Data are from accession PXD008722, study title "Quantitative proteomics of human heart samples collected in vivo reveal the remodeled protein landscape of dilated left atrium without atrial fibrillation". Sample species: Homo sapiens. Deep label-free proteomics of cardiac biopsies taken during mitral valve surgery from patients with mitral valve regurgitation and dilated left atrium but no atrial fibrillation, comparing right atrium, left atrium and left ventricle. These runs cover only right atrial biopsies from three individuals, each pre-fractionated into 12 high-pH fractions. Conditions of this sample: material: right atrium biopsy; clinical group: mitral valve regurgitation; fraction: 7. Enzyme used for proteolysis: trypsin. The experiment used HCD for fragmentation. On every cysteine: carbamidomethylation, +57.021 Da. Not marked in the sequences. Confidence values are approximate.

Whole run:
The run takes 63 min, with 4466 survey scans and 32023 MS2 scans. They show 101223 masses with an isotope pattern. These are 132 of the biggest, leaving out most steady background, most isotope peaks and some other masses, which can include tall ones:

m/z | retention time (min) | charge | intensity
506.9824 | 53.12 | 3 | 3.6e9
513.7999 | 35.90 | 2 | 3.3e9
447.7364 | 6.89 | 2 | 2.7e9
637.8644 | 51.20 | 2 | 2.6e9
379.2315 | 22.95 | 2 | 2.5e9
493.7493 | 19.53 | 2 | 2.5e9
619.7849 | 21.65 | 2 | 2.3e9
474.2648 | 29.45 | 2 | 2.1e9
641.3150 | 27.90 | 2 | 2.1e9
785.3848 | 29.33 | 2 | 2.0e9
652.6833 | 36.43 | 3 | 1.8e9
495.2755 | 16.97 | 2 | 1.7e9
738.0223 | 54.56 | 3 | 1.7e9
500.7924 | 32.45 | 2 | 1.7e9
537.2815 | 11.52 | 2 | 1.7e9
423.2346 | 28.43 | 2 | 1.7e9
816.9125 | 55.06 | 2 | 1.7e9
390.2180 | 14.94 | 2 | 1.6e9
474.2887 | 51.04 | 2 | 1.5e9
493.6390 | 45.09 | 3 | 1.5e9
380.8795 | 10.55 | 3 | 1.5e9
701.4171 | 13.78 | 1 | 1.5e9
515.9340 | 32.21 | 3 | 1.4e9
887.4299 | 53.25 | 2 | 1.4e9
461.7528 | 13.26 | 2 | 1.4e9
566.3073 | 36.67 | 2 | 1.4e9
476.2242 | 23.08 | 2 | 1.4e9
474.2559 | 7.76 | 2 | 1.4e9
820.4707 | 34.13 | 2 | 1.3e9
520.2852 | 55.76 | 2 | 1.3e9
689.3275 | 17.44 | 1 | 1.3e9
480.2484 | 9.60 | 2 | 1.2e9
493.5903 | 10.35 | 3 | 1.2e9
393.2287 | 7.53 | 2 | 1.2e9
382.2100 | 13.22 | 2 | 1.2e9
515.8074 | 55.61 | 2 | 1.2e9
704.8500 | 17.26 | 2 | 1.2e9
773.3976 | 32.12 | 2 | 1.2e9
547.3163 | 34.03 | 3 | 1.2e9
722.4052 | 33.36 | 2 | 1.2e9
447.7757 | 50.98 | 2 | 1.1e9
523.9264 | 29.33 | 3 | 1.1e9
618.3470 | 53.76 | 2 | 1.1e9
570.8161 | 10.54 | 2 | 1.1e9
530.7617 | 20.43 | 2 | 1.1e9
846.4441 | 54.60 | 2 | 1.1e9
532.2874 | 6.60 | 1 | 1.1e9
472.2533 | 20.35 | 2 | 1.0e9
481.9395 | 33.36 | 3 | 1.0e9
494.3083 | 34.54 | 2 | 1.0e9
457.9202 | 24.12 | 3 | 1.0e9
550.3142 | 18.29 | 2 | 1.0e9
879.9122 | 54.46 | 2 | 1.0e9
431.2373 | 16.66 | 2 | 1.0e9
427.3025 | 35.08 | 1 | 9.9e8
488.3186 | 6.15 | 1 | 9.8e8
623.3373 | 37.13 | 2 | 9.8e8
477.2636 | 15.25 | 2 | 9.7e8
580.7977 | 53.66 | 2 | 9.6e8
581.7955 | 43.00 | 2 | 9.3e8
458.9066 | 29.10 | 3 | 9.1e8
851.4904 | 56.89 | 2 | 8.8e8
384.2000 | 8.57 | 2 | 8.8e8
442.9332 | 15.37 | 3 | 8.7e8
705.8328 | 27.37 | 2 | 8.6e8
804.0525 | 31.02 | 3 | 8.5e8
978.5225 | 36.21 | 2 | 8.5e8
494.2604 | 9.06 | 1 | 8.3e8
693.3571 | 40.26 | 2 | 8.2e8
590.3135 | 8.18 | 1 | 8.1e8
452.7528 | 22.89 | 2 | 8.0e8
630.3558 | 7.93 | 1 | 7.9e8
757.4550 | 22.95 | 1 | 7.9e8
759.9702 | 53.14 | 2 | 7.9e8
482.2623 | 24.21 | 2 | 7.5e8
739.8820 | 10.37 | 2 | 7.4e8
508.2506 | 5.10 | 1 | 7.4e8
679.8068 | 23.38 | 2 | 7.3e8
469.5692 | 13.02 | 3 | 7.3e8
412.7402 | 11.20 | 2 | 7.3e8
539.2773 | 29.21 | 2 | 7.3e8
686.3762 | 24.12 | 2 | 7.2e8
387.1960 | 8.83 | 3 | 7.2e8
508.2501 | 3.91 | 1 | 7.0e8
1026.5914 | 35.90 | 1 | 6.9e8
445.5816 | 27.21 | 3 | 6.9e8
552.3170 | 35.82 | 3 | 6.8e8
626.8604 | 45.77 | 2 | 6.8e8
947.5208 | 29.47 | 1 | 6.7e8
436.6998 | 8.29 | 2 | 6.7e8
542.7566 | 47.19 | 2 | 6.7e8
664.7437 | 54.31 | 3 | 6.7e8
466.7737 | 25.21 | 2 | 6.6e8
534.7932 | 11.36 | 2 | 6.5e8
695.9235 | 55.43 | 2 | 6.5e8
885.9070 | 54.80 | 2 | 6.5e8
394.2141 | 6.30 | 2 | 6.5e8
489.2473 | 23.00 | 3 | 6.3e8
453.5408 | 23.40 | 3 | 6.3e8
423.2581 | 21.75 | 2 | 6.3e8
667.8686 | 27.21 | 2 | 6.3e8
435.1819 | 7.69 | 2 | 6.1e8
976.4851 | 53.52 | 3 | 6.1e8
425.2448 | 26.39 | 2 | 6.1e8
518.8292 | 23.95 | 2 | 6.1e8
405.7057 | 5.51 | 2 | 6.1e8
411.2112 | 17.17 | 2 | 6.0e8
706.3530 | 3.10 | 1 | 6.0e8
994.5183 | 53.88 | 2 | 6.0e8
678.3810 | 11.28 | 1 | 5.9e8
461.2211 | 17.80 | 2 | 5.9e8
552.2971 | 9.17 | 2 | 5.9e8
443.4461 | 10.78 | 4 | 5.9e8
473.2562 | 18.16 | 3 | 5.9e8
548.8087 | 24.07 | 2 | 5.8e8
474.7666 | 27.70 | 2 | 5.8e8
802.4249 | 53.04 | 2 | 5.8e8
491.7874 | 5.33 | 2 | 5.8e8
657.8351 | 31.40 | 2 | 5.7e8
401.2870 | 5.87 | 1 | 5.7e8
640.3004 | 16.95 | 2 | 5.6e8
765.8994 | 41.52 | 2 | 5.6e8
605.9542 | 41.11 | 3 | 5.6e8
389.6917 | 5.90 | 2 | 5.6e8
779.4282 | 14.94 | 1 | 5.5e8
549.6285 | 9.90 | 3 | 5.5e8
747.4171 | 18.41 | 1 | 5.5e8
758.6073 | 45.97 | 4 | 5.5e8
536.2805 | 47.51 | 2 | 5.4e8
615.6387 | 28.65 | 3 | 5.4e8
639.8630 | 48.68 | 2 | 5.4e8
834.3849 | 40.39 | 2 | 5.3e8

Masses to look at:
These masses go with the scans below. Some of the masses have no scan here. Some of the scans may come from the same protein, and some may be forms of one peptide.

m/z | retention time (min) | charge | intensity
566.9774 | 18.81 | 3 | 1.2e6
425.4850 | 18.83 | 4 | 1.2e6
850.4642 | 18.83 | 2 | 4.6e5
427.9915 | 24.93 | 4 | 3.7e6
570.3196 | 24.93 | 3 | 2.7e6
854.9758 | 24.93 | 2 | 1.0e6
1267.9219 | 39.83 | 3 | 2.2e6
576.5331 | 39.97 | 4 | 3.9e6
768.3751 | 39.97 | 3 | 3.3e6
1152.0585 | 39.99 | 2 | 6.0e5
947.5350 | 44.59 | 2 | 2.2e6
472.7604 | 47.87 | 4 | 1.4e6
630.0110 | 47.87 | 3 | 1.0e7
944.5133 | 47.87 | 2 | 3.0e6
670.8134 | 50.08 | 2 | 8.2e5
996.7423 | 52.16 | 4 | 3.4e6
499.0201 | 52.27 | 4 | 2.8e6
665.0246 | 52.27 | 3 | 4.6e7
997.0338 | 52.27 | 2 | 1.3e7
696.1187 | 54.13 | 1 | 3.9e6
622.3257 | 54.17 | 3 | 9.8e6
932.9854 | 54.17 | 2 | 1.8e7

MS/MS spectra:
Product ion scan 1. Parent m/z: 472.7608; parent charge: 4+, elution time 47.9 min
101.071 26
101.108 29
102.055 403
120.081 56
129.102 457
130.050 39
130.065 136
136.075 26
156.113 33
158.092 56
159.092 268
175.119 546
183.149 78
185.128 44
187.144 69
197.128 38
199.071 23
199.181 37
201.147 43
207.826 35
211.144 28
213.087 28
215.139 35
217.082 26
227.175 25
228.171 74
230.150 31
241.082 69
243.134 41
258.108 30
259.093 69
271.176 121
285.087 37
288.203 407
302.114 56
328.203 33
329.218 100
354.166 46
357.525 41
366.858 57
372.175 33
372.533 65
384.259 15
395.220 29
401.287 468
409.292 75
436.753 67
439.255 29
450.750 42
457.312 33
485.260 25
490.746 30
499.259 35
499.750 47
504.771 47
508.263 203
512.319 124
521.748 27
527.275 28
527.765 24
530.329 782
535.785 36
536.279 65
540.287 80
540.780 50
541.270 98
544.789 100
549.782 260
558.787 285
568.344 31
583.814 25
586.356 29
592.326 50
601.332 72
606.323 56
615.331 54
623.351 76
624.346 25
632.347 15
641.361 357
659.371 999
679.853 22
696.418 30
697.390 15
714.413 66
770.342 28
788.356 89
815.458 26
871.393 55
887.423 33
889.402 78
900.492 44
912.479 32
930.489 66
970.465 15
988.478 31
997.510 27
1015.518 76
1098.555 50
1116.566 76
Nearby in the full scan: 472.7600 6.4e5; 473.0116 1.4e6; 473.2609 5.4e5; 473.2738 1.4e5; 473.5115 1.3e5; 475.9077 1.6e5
First choice: KVTKEQWDTIEELIR
Est. probability: 99%
Labelled peaks:
101.07	imm(Q)
101.11	a(1)
102.06	imm(E)
158.09	y(1)-NH3
159.09	imm(W)
175.12	y(1)
187.14	int(TI-CO)
197.13	int(TI-H2O)
199.07	int(DT-H2O)
199.18	int(LI-CO)
201.15	y(3)++
211.14	b(2)-NH3
215.14	int(TI)
217.08	int(DT)
227.18	int(LI)
228.17	b(2)
230.15	int(TK)
241.08	int(EE-H2O)
243.13	int(IE)
258.11	int(EQ)
259.09	int(EE)
271.18	y(2)-NH3
288.20	y(2)
302.11	int(WD)
329.22	b(3)
354.17	int(IEE-H2O)
372.18	int(IEE)
384.26	y(3)-NH3
401.29	y(3)
450.75	b(7)++
457.31	b(4)
485.26	int(IEEL)
499.26	b(8)-H2O++
499.75	b(8)-NH3++
508.26	b(8)++
512.32	y(4)-H2O
530.33	y(4)
549.78	b(9)-H2O++
558.79	b(9)++
568.34	b(5)-H2O
586.36	b(5)
606.32	b(10)-H2O++
615.33	b(10)++
641.36	y(5)-H2O
659.37	y(5)
679.85	b(11)++
697.39	b(6)-NH3
714.41	b(6)
900.49	b(7)
997.51	b(8)-H2O
1015.52	b(8)
1098.56	b(9)-H2O
1116.57	b(9)

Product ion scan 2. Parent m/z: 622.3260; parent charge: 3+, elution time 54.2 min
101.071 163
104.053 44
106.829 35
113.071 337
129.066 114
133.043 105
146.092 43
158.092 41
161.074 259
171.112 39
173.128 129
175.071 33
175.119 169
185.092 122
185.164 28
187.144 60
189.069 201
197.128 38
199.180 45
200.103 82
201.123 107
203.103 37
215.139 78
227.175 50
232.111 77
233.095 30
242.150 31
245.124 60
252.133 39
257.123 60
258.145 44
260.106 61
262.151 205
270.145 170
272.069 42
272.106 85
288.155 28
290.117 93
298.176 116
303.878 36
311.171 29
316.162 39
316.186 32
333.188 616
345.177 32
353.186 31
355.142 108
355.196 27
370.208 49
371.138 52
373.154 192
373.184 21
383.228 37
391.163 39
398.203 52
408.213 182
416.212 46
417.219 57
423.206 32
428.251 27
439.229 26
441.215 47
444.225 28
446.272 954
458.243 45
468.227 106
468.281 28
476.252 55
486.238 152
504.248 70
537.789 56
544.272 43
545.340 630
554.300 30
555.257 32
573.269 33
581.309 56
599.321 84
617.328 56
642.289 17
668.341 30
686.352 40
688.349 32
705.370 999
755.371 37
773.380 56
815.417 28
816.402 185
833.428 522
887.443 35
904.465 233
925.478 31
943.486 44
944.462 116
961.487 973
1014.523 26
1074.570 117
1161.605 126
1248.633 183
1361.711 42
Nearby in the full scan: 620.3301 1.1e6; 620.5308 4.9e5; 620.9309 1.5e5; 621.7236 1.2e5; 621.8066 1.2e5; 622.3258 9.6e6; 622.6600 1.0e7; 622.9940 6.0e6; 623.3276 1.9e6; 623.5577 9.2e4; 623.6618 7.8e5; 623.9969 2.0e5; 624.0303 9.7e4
First choice: GMTTLLSSLGAQCVIASR
Est. probability: 99%
Labelled peaks:
101.07	imm(Q)
104.05	imm(M)
129.07	int(GA)
133.04	imm(C(cam))
158.09	y(1)-NH3
161.07	a(2)
171.11	int(LG)
173.13	int(LS-CO)
175.07	int(SS)
175.12	y(1)
185.09	int(TT-H2O)
187.14	int(TL-CO)
189.07	b(2)
197.13	int(TL-H2O)
199.18	int(LL-CO)
200.10	int(AQ)
201.12	int(LS)
203.10	int(TT)
215.14	int(TL)
227.18	int(LL)
232.11	int(CV-CO)
233.10	int(MT)
242.15	int(LGA)
245.12	y(2)-NH3
257.12	int(GAQ)
258.15	int(SLG)
260.11	int(CV)
262.15	y(2)
270.15	int(LSS-H2O)
272.11	b(3)-H2O
288.16	int(LSS)
290.12	b(3)
298.18	int(TTL-H2O)
316.16	y(3)-NH3
316.19	int(TTL)
333.19	y(3)
345.18	int(SSLG)
353.19	y(6)++
370.21	int(LGAQ)
373.15	b(4)-H2O
391.16	b(4)
408.21	y(7)-H2O++
417.22	y(7)++
444.23	y(8)-NH3++
446.27	y(4)
476.25	a(5)
486.24	b(5)-H2O
504.25	b(5)
537.79	y(10)++
545.34	y(5)
581.31	y(11)++
599.32	b(6)-H2O
617.33	b(6)
686.35	b(7)-H2O
688.35	y(6)-NH3
705.37	y(6)
773.38	b(8)-H2O
815.42	y(7)-H2O
816.40	y(7)-NH3
833.43	y(7)
887.44	y(8)-NH3
943.49	b(10)-H2O
944.46	y(9)-NH3
1014.52	b(11)-H2O
1074.57	y(10)
1161.61	y(11)
1248.63	y(12)
1361.71	y(13)

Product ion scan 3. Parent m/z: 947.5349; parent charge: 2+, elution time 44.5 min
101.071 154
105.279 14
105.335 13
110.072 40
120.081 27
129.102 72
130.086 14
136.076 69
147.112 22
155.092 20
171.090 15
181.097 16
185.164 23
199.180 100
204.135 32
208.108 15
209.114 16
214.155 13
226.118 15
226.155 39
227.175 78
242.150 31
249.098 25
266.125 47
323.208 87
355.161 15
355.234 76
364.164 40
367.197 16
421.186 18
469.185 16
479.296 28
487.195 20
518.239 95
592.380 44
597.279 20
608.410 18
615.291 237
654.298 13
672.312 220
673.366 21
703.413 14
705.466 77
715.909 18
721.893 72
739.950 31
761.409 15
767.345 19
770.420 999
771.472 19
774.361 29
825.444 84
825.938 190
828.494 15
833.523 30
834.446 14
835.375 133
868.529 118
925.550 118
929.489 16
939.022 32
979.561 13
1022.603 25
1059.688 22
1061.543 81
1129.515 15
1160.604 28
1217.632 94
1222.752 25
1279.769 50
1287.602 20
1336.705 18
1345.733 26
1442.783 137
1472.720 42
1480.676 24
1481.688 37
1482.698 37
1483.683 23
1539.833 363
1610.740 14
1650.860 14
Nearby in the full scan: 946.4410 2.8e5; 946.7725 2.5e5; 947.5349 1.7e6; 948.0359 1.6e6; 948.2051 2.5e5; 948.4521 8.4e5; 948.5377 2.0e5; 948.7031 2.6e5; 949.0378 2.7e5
First choice: LLQPPKGVLLYGPPGCGK
Est. probability: 99%
Labelled peaks:
101.07	imm(Q)
129.10	y(1)-H2O
130.09	y(1)-NH3
136.08	imm(Y)
147.11	y(1)
199.18	a(2)
204.14	y(2)
214.16	int(LQ-CO)
226.12	int(QP)
226.16	int(PK)
227.18	b(2)
242.15	int(LQ)
323.21	int(PPK)
355.23	b(3)
364.16	y(3)
421.19	y(4)
469.19	int(PPGCG)
479.30	int(PPKGV)
518.24	y(5)
592.38	int(PPKGVL)
608.41	int(PKGVLL)
615.29	y(6)
672.31	y(7)
673.37	y(13)++
721.89	y(14)++
770.42	y(15)++
825.94	y(16)-NH3++
833.52	b(8)
834.45	y(16)++
835.38	y(8)
939.02	parent-NH3++
1059.69	b(10)
1061.54	y(10)
1160.60	y(11)
1217.63	y(12)
1222.75	b(11)
1279.77	b(12)
1345.73	y(13)
1442.78	y(14)
1539.83	y(15)
1650.86	y(16)-NH3

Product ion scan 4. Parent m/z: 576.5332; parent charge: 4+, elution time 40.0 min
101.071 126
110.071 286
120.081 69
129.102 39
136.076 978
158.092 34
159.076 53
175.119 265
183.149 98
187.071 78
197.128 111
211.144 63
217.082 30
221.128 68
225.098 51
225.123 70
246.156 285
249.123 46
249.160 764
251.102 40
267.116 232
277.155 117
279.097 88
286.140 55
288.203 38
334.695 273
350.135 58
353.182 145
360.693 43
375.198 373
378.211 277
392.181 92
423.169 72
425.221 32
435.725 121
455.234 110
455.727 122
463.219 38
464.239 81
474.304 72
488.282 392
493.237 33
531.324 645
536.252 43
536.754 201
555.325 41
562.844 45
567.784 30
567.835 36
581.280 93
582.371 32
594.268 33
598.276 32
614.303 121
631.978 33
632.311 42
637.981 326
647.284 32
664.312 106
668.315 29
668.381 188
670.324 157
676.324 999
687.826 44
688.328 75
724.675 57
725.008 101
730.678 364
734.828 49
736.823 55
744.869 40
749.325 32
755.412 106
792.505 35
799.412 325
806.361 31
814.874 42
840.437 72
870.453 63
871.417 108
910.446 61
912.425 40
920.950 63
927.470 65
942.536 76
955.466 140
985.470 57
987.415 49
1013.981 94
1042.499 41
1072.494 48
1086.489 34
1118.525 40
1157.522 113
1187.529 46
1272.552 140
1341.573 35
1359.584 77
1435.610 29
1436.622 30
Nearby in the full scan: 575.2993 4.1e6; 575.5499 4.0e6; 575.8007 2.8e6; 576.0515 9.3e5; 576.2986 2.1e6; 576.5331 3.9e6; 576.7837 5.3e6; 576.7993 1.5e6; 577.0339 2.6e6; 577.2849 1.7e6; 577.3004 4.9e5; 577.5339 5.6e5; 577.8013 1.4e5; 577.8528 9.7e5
First choice: LYDAVLRGPMDSDDSHGSVLR
Est. probability: 99%
Labelled peaks:
110.07	imm(H)
136.08	imm(Y)
158.09	y(1)-NH3
159.08	int(DA-CO)
175.12	y(1)
187.07	int(DA)
225.10	int(SH)
249.16	a(2)
251.10	int(YD-CO)
277.16	b(2)
279.10	int(YD)
286.14	int(DAV)
288.20	y(2)
334.70	y(6)++
350.14	int(YDA)
378.21	y(7)++
392.18	b(3)
435.73	y(8)++
463.22	b(4)
474.30	y(4)
493.24	y(9)++
531.32	y(5)
536.75	y(10)++
581.28	y(16)+++
594.27	y(11)++
614.30	y(17)+++
637.98	y(18)+++
668.38	y(6)
676.32	y(19)+++
730.68	y(20)+++
736.82	y(14)++
755.41	y(7)
806.36	y(15)-NH3++
814.87	y(15)++
871.42	y(16)++
920.95	y(17)++
985.47	y(9)
1013.98	y(19)++
1072.49	y(10)
1187.53	y(11)

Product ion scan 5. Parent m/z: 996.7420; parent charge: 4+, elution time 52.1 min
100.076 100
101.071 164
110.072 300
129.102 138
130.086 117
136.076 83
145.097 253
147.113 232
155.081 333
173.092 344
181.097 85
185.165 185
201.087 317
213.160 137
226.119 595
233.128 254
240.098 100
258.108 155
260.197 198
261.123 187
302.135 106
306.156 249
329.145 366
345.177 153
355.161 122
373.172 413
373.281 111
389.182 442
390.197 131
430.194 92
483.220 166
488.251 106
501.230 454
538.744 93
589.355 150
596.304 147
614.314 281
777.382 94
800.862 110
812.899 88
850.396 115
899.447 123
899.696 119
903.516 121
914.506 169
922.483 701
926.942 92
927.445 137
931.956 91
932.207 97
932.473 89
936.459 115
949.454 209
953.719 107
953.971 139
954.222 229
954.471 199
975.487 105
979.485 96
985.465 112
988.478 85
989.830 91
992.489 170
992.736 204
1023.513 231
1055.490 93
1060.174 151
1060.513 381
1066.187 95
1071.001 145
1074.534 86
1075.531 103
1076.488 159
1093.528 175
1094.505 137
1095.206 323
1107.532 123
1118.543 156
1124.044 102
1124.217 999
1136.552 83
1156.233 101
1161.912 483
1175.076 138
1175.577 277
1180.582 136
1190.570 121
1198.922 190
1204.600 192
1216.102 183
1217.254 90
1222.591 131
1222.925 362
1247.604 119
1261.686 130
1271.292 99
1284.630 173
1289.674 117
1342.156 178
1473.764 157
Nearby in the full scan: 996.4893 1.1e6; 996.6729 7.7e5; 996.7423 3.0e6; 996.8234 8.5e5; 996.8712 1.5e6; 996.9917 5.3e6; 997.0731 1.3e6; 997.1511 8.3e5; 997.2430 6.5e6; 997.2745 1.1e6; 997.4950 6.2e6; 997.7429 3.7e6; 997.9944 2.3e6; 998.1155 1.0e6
First choice: ATAEQISSQTGN(+0.98)KVHAIQCDVRDPDMVQNTVSELIK
Est. probability: 55%
Runners-up: ATAEQISSQ(+0.98)TGNKVHAIQCDVRDPDMVQNTVSELIK (40%)
These differ only in where the modification sits.
Labelled peaks under the best match:
101.07	imm(Q)
110.07	imm(H)
129.10	y(1)-H2O
130.09	y(1)-NH3
145.10	a(2)
147.11	y(1)
155.08	b(2)-H2O
173.09	b(2)
201.09	int(AE)
226.12	b(3)-H2O
240.10	int(EQ-H2O)
258.11	int(EQ)
260.20	y(2)
302.14	int(TAE)
329.15	int(AEQ)
345.18	a(4)
355.16	b(4)-H2O
373.17	b(4)
373.28	y(3)
430.19	int(TAEQ)
483.22	b(5)-H2O
501.23	b(5)
589.36	y(5)
596.30	b(6)-H2O
614.31	b(6)
777.38	b(15)++
812.90	b(16)++
903.52	y(8)
922.48	y(16)++
932.47	y(24)+++
953.72	y(34)++++
953.97	y(34)++++ M+1
954.22	y(34)++++ M+2
954.47	y(34)++++ M+3
989.83	y(26)+++
992.49	parent-NH3++++
992.74	parent-NH3++++ M+1
1023.51	y(27)+++
1066.19	y(28)+++
1071.00	b(20)++
1095.21	y(29)+++
1124.04	y(19)++
1124.22	y(30)+++
1161.91	y(31)+++
1180.58	y(20)++
1204.60	y(32)+++
1216.10	y(21)++
1247.60	y(33)+++
1261.69	y(11)
1271.29	y(34)+++
1284.63	y(22)++
1473.76	y(13)

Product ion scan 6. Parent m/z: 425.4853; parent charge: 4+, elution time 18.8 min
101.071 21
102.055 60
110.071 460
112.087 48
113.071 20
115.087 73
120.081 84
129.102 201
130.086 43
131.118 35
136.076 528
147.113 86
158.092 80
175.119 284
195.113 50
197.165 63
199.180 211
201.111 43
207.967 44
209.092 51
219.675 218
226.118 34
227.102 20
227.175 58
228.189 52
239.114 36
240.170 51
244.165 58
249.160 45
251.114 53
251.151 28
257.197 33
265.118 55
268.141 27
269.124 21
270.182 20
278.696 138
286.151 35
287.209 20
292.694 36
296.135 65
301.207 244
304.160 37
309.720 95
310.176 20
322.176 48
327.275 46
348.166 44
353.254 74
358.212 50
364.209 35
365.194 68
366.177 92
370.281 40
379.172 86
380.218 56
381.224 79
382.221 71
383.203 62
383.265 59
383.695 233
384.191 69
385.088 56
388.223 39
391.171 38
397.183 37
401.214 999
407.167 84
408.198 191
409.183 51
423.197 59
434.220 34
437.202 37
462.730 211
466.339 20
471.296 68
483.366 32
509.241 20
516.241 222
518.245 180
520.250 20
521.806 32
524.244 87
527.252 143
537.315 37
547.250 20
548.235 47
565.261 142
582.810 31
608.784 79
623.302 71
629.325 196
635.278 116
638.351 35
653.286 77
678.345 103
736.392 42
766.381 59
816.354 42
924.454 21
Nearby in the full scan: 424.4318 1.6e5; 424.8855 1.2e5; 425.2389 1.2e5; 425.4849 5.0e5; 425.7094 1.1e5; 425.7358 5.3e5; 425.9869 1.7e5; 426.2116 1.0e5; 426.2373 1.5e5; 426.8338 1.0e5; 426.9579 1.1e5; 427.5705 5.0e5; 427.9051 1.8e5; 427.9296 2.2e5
First choice: KKILYEGTHLDPER
Est. probability: 99%
Labelled peaks:
102.06	imm(E)
110.07	imm(H)
112.09	imm(R-NH3)
129.10	b(2)++
136.08	imm(Y)
158.09	y(1)-NH3
175.12	y(1)
199.18	int(IL-CO)
201.11	y(3)++
209.09	int(PE-H2O)
227.10	int(PE)
227.18	int(IL)
239.11	int(TH)
240.17	b(2)-NH3
251.15	int(HL)
257.20	b(2)
286.15	y(2)-H2O
296.14	int(GTH)
304.16	y(2)
353.25	b(3)-NH3
366.18	int(HLD)
370.28	b(3)
383.20	y(3)-H2O
383.70	y(6)++
384.19	y(3)-NH3
401.21	y(3)
434.22	y(7)++
462.73	y(8)++
466.34	b(4)-NH3
483.37	b(4)
516.24	y(4)
518.25	y(9)-H2O++
527.25	y(9)++
608.78	y(10)++
629.33	y(5)
766.38	y(6)
924.45	y(8)

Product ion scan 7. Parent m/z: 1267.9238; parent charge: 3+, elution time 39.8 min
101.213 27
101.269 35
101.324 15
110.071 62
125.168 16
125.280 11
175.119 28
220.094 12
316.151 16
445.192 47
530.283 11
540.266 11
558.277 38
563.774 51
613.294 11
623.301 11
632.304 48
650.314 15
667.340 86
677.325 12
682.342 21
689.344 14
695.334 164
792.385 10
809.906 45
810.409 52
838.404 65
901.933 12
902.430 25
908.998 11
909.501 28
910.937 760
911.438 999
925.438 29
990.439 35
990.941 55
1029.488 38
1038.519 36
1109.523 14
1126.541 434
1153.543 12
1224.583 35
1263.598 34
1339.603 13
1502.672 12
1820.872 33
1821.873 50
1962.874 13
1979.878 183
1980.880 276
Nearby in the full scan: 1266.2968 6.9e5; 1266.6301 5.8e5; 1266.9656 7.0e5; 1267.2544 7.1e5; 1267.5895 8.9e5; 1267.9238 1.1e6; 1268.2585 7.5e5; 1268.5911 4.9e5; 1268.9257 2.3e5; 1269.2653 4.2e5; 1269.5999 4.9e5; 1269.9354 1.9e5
First choice: none found

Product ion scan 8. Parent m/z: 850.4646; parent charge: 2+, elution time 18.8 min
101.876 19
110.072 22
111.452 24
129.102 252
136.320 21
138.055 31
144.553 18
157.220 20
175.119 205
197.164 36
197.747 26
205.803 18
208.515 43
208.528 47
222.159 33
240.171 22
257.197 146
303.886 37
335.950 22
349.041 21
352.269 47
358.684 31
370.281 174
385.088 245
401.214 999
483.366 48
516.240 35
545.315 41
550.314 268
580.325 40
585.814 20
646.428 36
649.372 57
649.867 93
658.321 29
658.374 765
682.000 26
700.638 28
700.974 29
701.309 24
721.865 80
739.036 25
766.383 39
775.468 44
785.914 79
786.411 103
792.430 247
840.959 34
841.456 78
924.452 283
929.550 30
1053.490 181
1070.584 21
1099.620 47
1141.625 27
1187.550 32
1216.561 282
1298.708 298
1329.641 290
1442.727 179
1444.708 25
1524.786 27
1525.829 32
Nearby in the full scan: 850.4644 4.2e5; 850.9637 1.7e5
First choice: KKILYEGTHLDPER via the M+1 peak
Est. probability: 99%
Labelled peaks:
110.07	imm(H)
175.12	y(1)
240.17	b(2)-NH3
257.20	b(2)
352.27	b(3)-H2O
370.28	b(3)
401.21	y(3)
483.37	b(4)
516.24	y(4)
646.43	b(5)
721.87	y(12)++
766.38	y(6)
775.47	b(6)
785.91	y(13)++
786.41	y(13)++ M+1
840.96	parent-H2O++
841.46	parent-NH3++
924.45	y(8)
1053.49	y(9)
1216.56	y(10)
1298.71	b(11)
1329.64	y(11)
1442.73	y(12)

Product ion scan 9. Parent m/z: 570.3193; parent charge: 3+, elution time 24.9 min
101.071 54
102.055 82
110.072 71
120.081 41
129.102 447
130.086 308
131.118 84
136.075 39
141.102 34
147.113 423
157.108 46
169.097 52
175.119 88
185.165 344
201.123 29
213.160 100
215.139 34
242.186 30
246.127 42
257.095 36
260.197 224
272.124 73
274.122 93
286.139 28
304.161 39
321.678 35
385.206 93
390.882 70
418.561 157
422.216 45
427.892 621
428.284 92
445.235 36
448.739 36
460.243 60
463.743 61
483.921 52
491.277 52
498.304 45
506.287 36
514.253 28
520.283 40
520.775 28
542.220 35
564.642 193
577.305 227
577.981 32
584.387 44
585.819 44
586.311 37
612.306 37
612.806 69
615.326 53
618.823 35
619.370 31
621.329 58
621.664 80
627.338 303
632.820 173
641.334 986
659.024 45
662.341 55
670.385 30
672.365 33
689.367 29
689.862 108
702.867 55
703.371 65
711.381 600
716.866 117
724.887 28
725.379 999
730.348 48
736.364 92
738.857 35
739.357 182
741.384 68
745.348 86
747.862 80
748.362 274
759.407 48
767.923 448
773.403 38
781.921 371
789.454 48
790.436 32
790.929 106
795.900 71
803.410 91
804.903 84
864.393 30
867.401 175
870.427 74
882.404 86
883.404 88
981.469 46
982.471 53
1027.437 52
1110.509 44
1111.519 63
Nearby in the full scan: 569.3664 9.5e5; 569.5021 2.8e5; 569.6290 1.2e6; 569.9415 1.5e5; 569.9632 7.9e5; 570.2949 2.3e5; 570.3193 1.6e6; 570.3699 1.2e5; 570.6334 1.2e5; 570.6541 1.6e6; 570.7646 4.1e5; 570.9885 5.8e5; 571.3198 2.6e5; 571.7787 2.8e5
First choice: RMPTRFHINQPALK
Est. probability: 99%
Labelled peaks:
101.07	imm(Q)
110.07	imm(H)
120.08	imm(F)
129.10	y(1)-H2O
130.09	y(1)-NH3
141.10	int(PA-CO)
147.11	y(1)
169.10	int(PA)
242.19	y(2)-H2O
260.20	y(2)
321.68	b(5)++
385.21	b(3)
428.28	y(4)
463.74	b(7)++
520.28	b(8)++
564.64	parent-NH3+++
577.31	b(9)++
632.82	b(10)-NH3++
641.33	b(10)++
670.39	y(6)
689.86	b(11)++
716.87	b(12)-NH3++
725.38	b(12)++
767.92	y(13)-H2O++
773.40	b(13)-NH3++
781.92	b(13)++

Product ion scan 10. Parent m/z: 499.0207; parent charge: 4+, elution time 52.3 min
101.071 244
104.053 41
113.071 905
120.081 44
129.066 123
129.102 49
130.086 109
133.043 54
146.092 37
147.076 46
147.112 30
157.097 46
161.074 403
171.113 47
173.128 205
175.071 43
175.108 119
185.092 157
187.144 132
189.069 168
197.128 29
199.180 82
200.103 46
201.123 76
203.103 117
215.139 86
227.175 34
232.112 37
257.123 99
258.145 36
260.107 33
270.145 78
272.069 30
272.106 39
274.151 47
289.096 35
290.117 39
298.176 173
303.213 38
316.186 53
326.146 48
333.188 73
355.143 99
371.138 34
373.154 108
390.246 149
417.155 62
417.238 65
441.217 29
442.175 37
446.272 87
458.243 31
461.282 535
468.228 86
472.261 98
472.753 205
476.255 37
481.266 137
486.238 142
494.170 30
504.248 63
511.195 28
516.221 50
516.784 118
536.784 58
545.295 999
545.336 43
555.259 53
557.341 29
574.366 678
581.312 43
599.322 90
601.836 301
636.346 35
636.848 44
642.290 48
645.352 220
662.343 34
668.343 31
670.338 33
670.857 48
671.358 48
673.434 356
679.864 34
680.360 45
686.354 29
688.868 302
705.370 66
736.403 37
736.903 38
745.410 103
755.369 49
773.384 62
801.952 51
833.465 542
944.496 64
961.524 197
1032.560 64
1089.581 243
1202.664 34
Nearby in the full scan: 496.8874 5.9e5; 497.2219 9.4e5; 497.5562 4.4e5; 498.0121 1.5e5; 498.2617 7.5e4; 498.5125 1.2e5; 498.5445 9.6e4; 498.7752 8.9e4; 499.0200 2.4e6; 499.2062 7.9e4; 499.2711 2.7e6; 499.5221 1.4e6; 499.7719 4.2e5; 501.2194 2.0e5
Compared with scan 2, this peptide measures about 128.10 Da heavier. Recurring here: scan 2's b(2), b(3) and b(5). Shifted by that mass: scan 2's y(1) to 303.21 (y(2) here), y(2) to 390.25 (y(3) here), y(3) to 461.28 (y(4) here), y(4) to 574.37 (y(5) here), y(5) to 673.43 (y(6) here).
First choice: GMTTLLSSLGAQCVIASRK
Est. probability: 99%
Labelled peaks:
101.07	imm(Q)
104.05	imm(M)
129.07	int(GA)
129.10	y(1)-H2O
130.09	y(1)-NH3
133.04	imm(C(cam))
147.08	int(SS-CO)
147.11	y(1)
161.07	a(2)
171.11	int(LG)
173.13	int(LS-CO)
175.07	int(SS)
175.11	int(TT-CO)
185.09	int(TT-H2O)
187.14	int(TL-CO)
189.07	b(2)
197.13	int(TL-H2O)
199.18	int(LL-CO)
200.10	int(AQ)
201.12	int(LS)
203.10	int(TT)
215.14	int(TL)
227.18	int(LL)
232.11	int(CV-CO)
257.12	int(GAQ)
258.15	int(SLG)
260.11	int(CV)
272.11	b(3)-H2O
289.10	int(QC)
290.12	b(3)
298.18	int(TTL-H2O)
303.21	y(2)
316.19	int(TTL)
373.15	b(4)-H2O
390.25	y(3)
417.16	int(GAQC)
417.24	y(7)++
461.28	y(4)
472.26	y(8)-H2O++
472.75	y(8)-NH3++
476.26	a(5)
481.27	y(8)++
486.24	b(5)-H2O
504.25	b(5)
516.78	y(9)++
536.78	y(10)-NH3++
545.30	y(10)++
557.34	y(5)-NH3
574.37	y(5)
599.32	b(6)-H2O
601.84	y(11)++
636.35	y(12)-H2O++
636.85	y(12)-H2O++ M+1
645.35	y(12)++
673.43	y(6)
679.86	y(13)-H2O++
680.36	y(13)-NH3++
686.35	b(7)-H2O
688.87	y(13)++
736.40	y(14)-H2O++
736.90	y(14)-NH3++
745.41	y(14)++
773.38	b(8)-H2O
801.95	y(15)++
833.47	y(7)
944.50	y(8)-NH3
961.52	y(8)
1032.56	y(9)
1089.58	y(10)
1202.66	y(11)

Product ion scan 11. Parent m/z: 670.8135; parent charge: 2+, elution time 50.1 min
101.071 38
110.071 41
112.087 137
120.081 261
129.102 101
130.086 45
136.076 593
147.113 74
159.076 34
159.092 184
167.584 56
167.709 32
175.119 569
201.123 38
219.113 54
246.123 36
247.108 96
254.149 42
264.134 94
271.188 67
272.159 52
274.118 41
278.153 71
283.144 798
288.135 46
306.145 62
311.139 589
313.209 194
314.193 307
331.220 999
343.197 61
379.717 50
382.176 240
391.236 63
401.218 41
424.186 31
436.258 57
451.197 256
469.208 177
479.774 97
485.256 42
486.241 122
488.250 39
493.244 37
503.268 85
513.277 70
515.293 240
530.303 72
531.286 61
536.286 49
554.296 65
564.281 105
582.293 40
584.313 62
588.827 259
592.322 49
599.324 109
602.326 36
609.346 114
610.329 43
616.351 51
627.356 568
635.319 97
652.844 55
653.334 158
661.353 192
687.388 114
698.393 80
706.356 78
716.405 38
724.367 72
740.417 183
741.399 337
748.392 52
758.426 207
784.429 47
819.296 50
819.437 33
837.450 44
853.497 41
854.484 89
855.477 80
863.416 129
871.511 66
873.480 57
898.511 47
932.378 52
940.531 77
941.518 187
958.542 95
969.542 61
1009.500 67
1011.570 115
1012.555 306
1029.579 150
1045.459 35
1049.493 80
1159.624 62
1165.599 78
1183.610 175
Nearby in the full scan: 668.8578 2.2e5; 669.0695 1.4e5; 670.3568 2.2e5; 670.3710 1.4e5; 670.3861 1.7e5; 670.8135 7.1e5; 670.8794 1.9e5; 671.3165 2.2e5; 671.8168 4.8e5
First choice: QYWDEDLLMK
Est. probability: 90%
Labelled peaks:
101.07	a(1)
129.10	y(1)-H2O
130.09	y(1)-NH3
136.08	imm(Y)
147.11	y(1)
159.09	imm(W)
264.13	a(2)
274.12	b(2)-H2O
278.15	y(2)
391.24	y(3)
602.33	y(5)-NH3
748.39	y(6)
819.30	b(6)-H2O
863.42	y(7)
932.38	b(7)-H2O
1045.46	b(8)-H2O
1049.49	y(8)

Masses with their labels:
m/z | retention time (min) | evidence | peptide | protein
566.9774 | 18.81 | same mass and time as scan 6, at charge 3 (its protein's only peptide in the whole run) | KKILYEGTHLDPER | COX20 (rests on one peptide)
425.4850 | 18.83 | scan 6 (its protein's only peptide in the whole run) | KKILYEGTHLDPER | COX20 (rests on one peptide)
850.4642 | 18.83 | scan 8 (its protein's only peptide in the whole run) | KKILYEGTHLDPER via the M+1 peak | COX20 (rests on one peptide)
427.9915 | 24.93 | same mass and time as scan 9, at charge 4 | RMPTRFHINQPALK | ATAD1
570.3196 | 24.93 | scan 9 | RMPTRFHINQPALK | ATAD1
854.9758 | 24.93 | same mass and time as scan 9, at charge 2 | RMPTRFHINQPALK | ATAD1
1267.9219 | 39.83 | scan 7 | not assigned | -
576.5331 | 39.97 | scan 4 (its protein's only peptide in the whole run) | LYDAVLRGPMDSDDSHGSVLR | NAXD (rests on one peptide)
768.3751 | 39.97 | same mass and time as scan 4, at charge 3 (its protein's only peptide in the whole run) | LYDAVLRGPMDSDDSHGSVLR | NAXD (rests on one peptide)
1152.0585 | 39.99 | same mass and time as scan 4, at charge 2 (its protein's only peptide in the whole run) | LYDAVLRGPMDSDDSHGSVLR | NAXD (rests on one peptide)
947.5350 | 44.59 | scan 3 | LLQPPKGVLLYGPPGCGK | ATAD1
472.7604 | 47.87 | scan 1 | KVTKEQWDTIEELIR | DECR1
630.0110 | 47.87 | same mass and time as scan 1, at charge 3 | KVTKEQWDTIEELIR | DECR1
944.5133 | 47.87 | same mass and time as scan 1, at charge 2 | KVTKEQWDTIEELIR | DECR1
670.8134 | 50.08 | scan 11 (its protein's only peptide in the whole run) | QYWDEDLLMK | SCG2 (rests on one peptide)
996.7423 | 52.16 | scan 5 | ATAEQISSQTGN(+0.98)KVHAIQCDVRDPDMVQNTVSELIK (site uncertain) | DECR1
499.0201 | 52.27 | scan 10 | GMTTLLSSLGAQCVIASRK | DECR1
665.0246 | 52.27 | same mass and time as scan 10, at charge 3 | GMTTLLSSLGAQCVIASRK | DECR1
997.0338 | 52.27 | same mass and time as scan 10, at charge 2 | GMTTLLSSLGAQCVIASRK | DECR1
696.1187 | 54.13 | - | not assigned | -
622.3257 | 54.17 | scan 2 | GMTTLLSSLGAQCVIASR | DECR1
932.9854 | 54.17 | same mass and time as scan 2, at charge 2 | GMTTLLSSLGAQCVIASR | DECR1

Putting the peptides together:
- Scans 1, 2, 5 and 10: 4 peptides of 2,4-dienoyl-CoA reductase [(3E)-enoyl-CoA-producing], mitochondrial (DECR1, Q16698). These scans cover residues 74-92, 98-133 and 316-330 of its 335 residues.
- Scans 3 and 9: 2 peptides of Outer mitochondrial transmembrane helix translocase (ATAD1, Q8NBU5). These scans cover residues 122-139 and 250-263 of its 361 residues.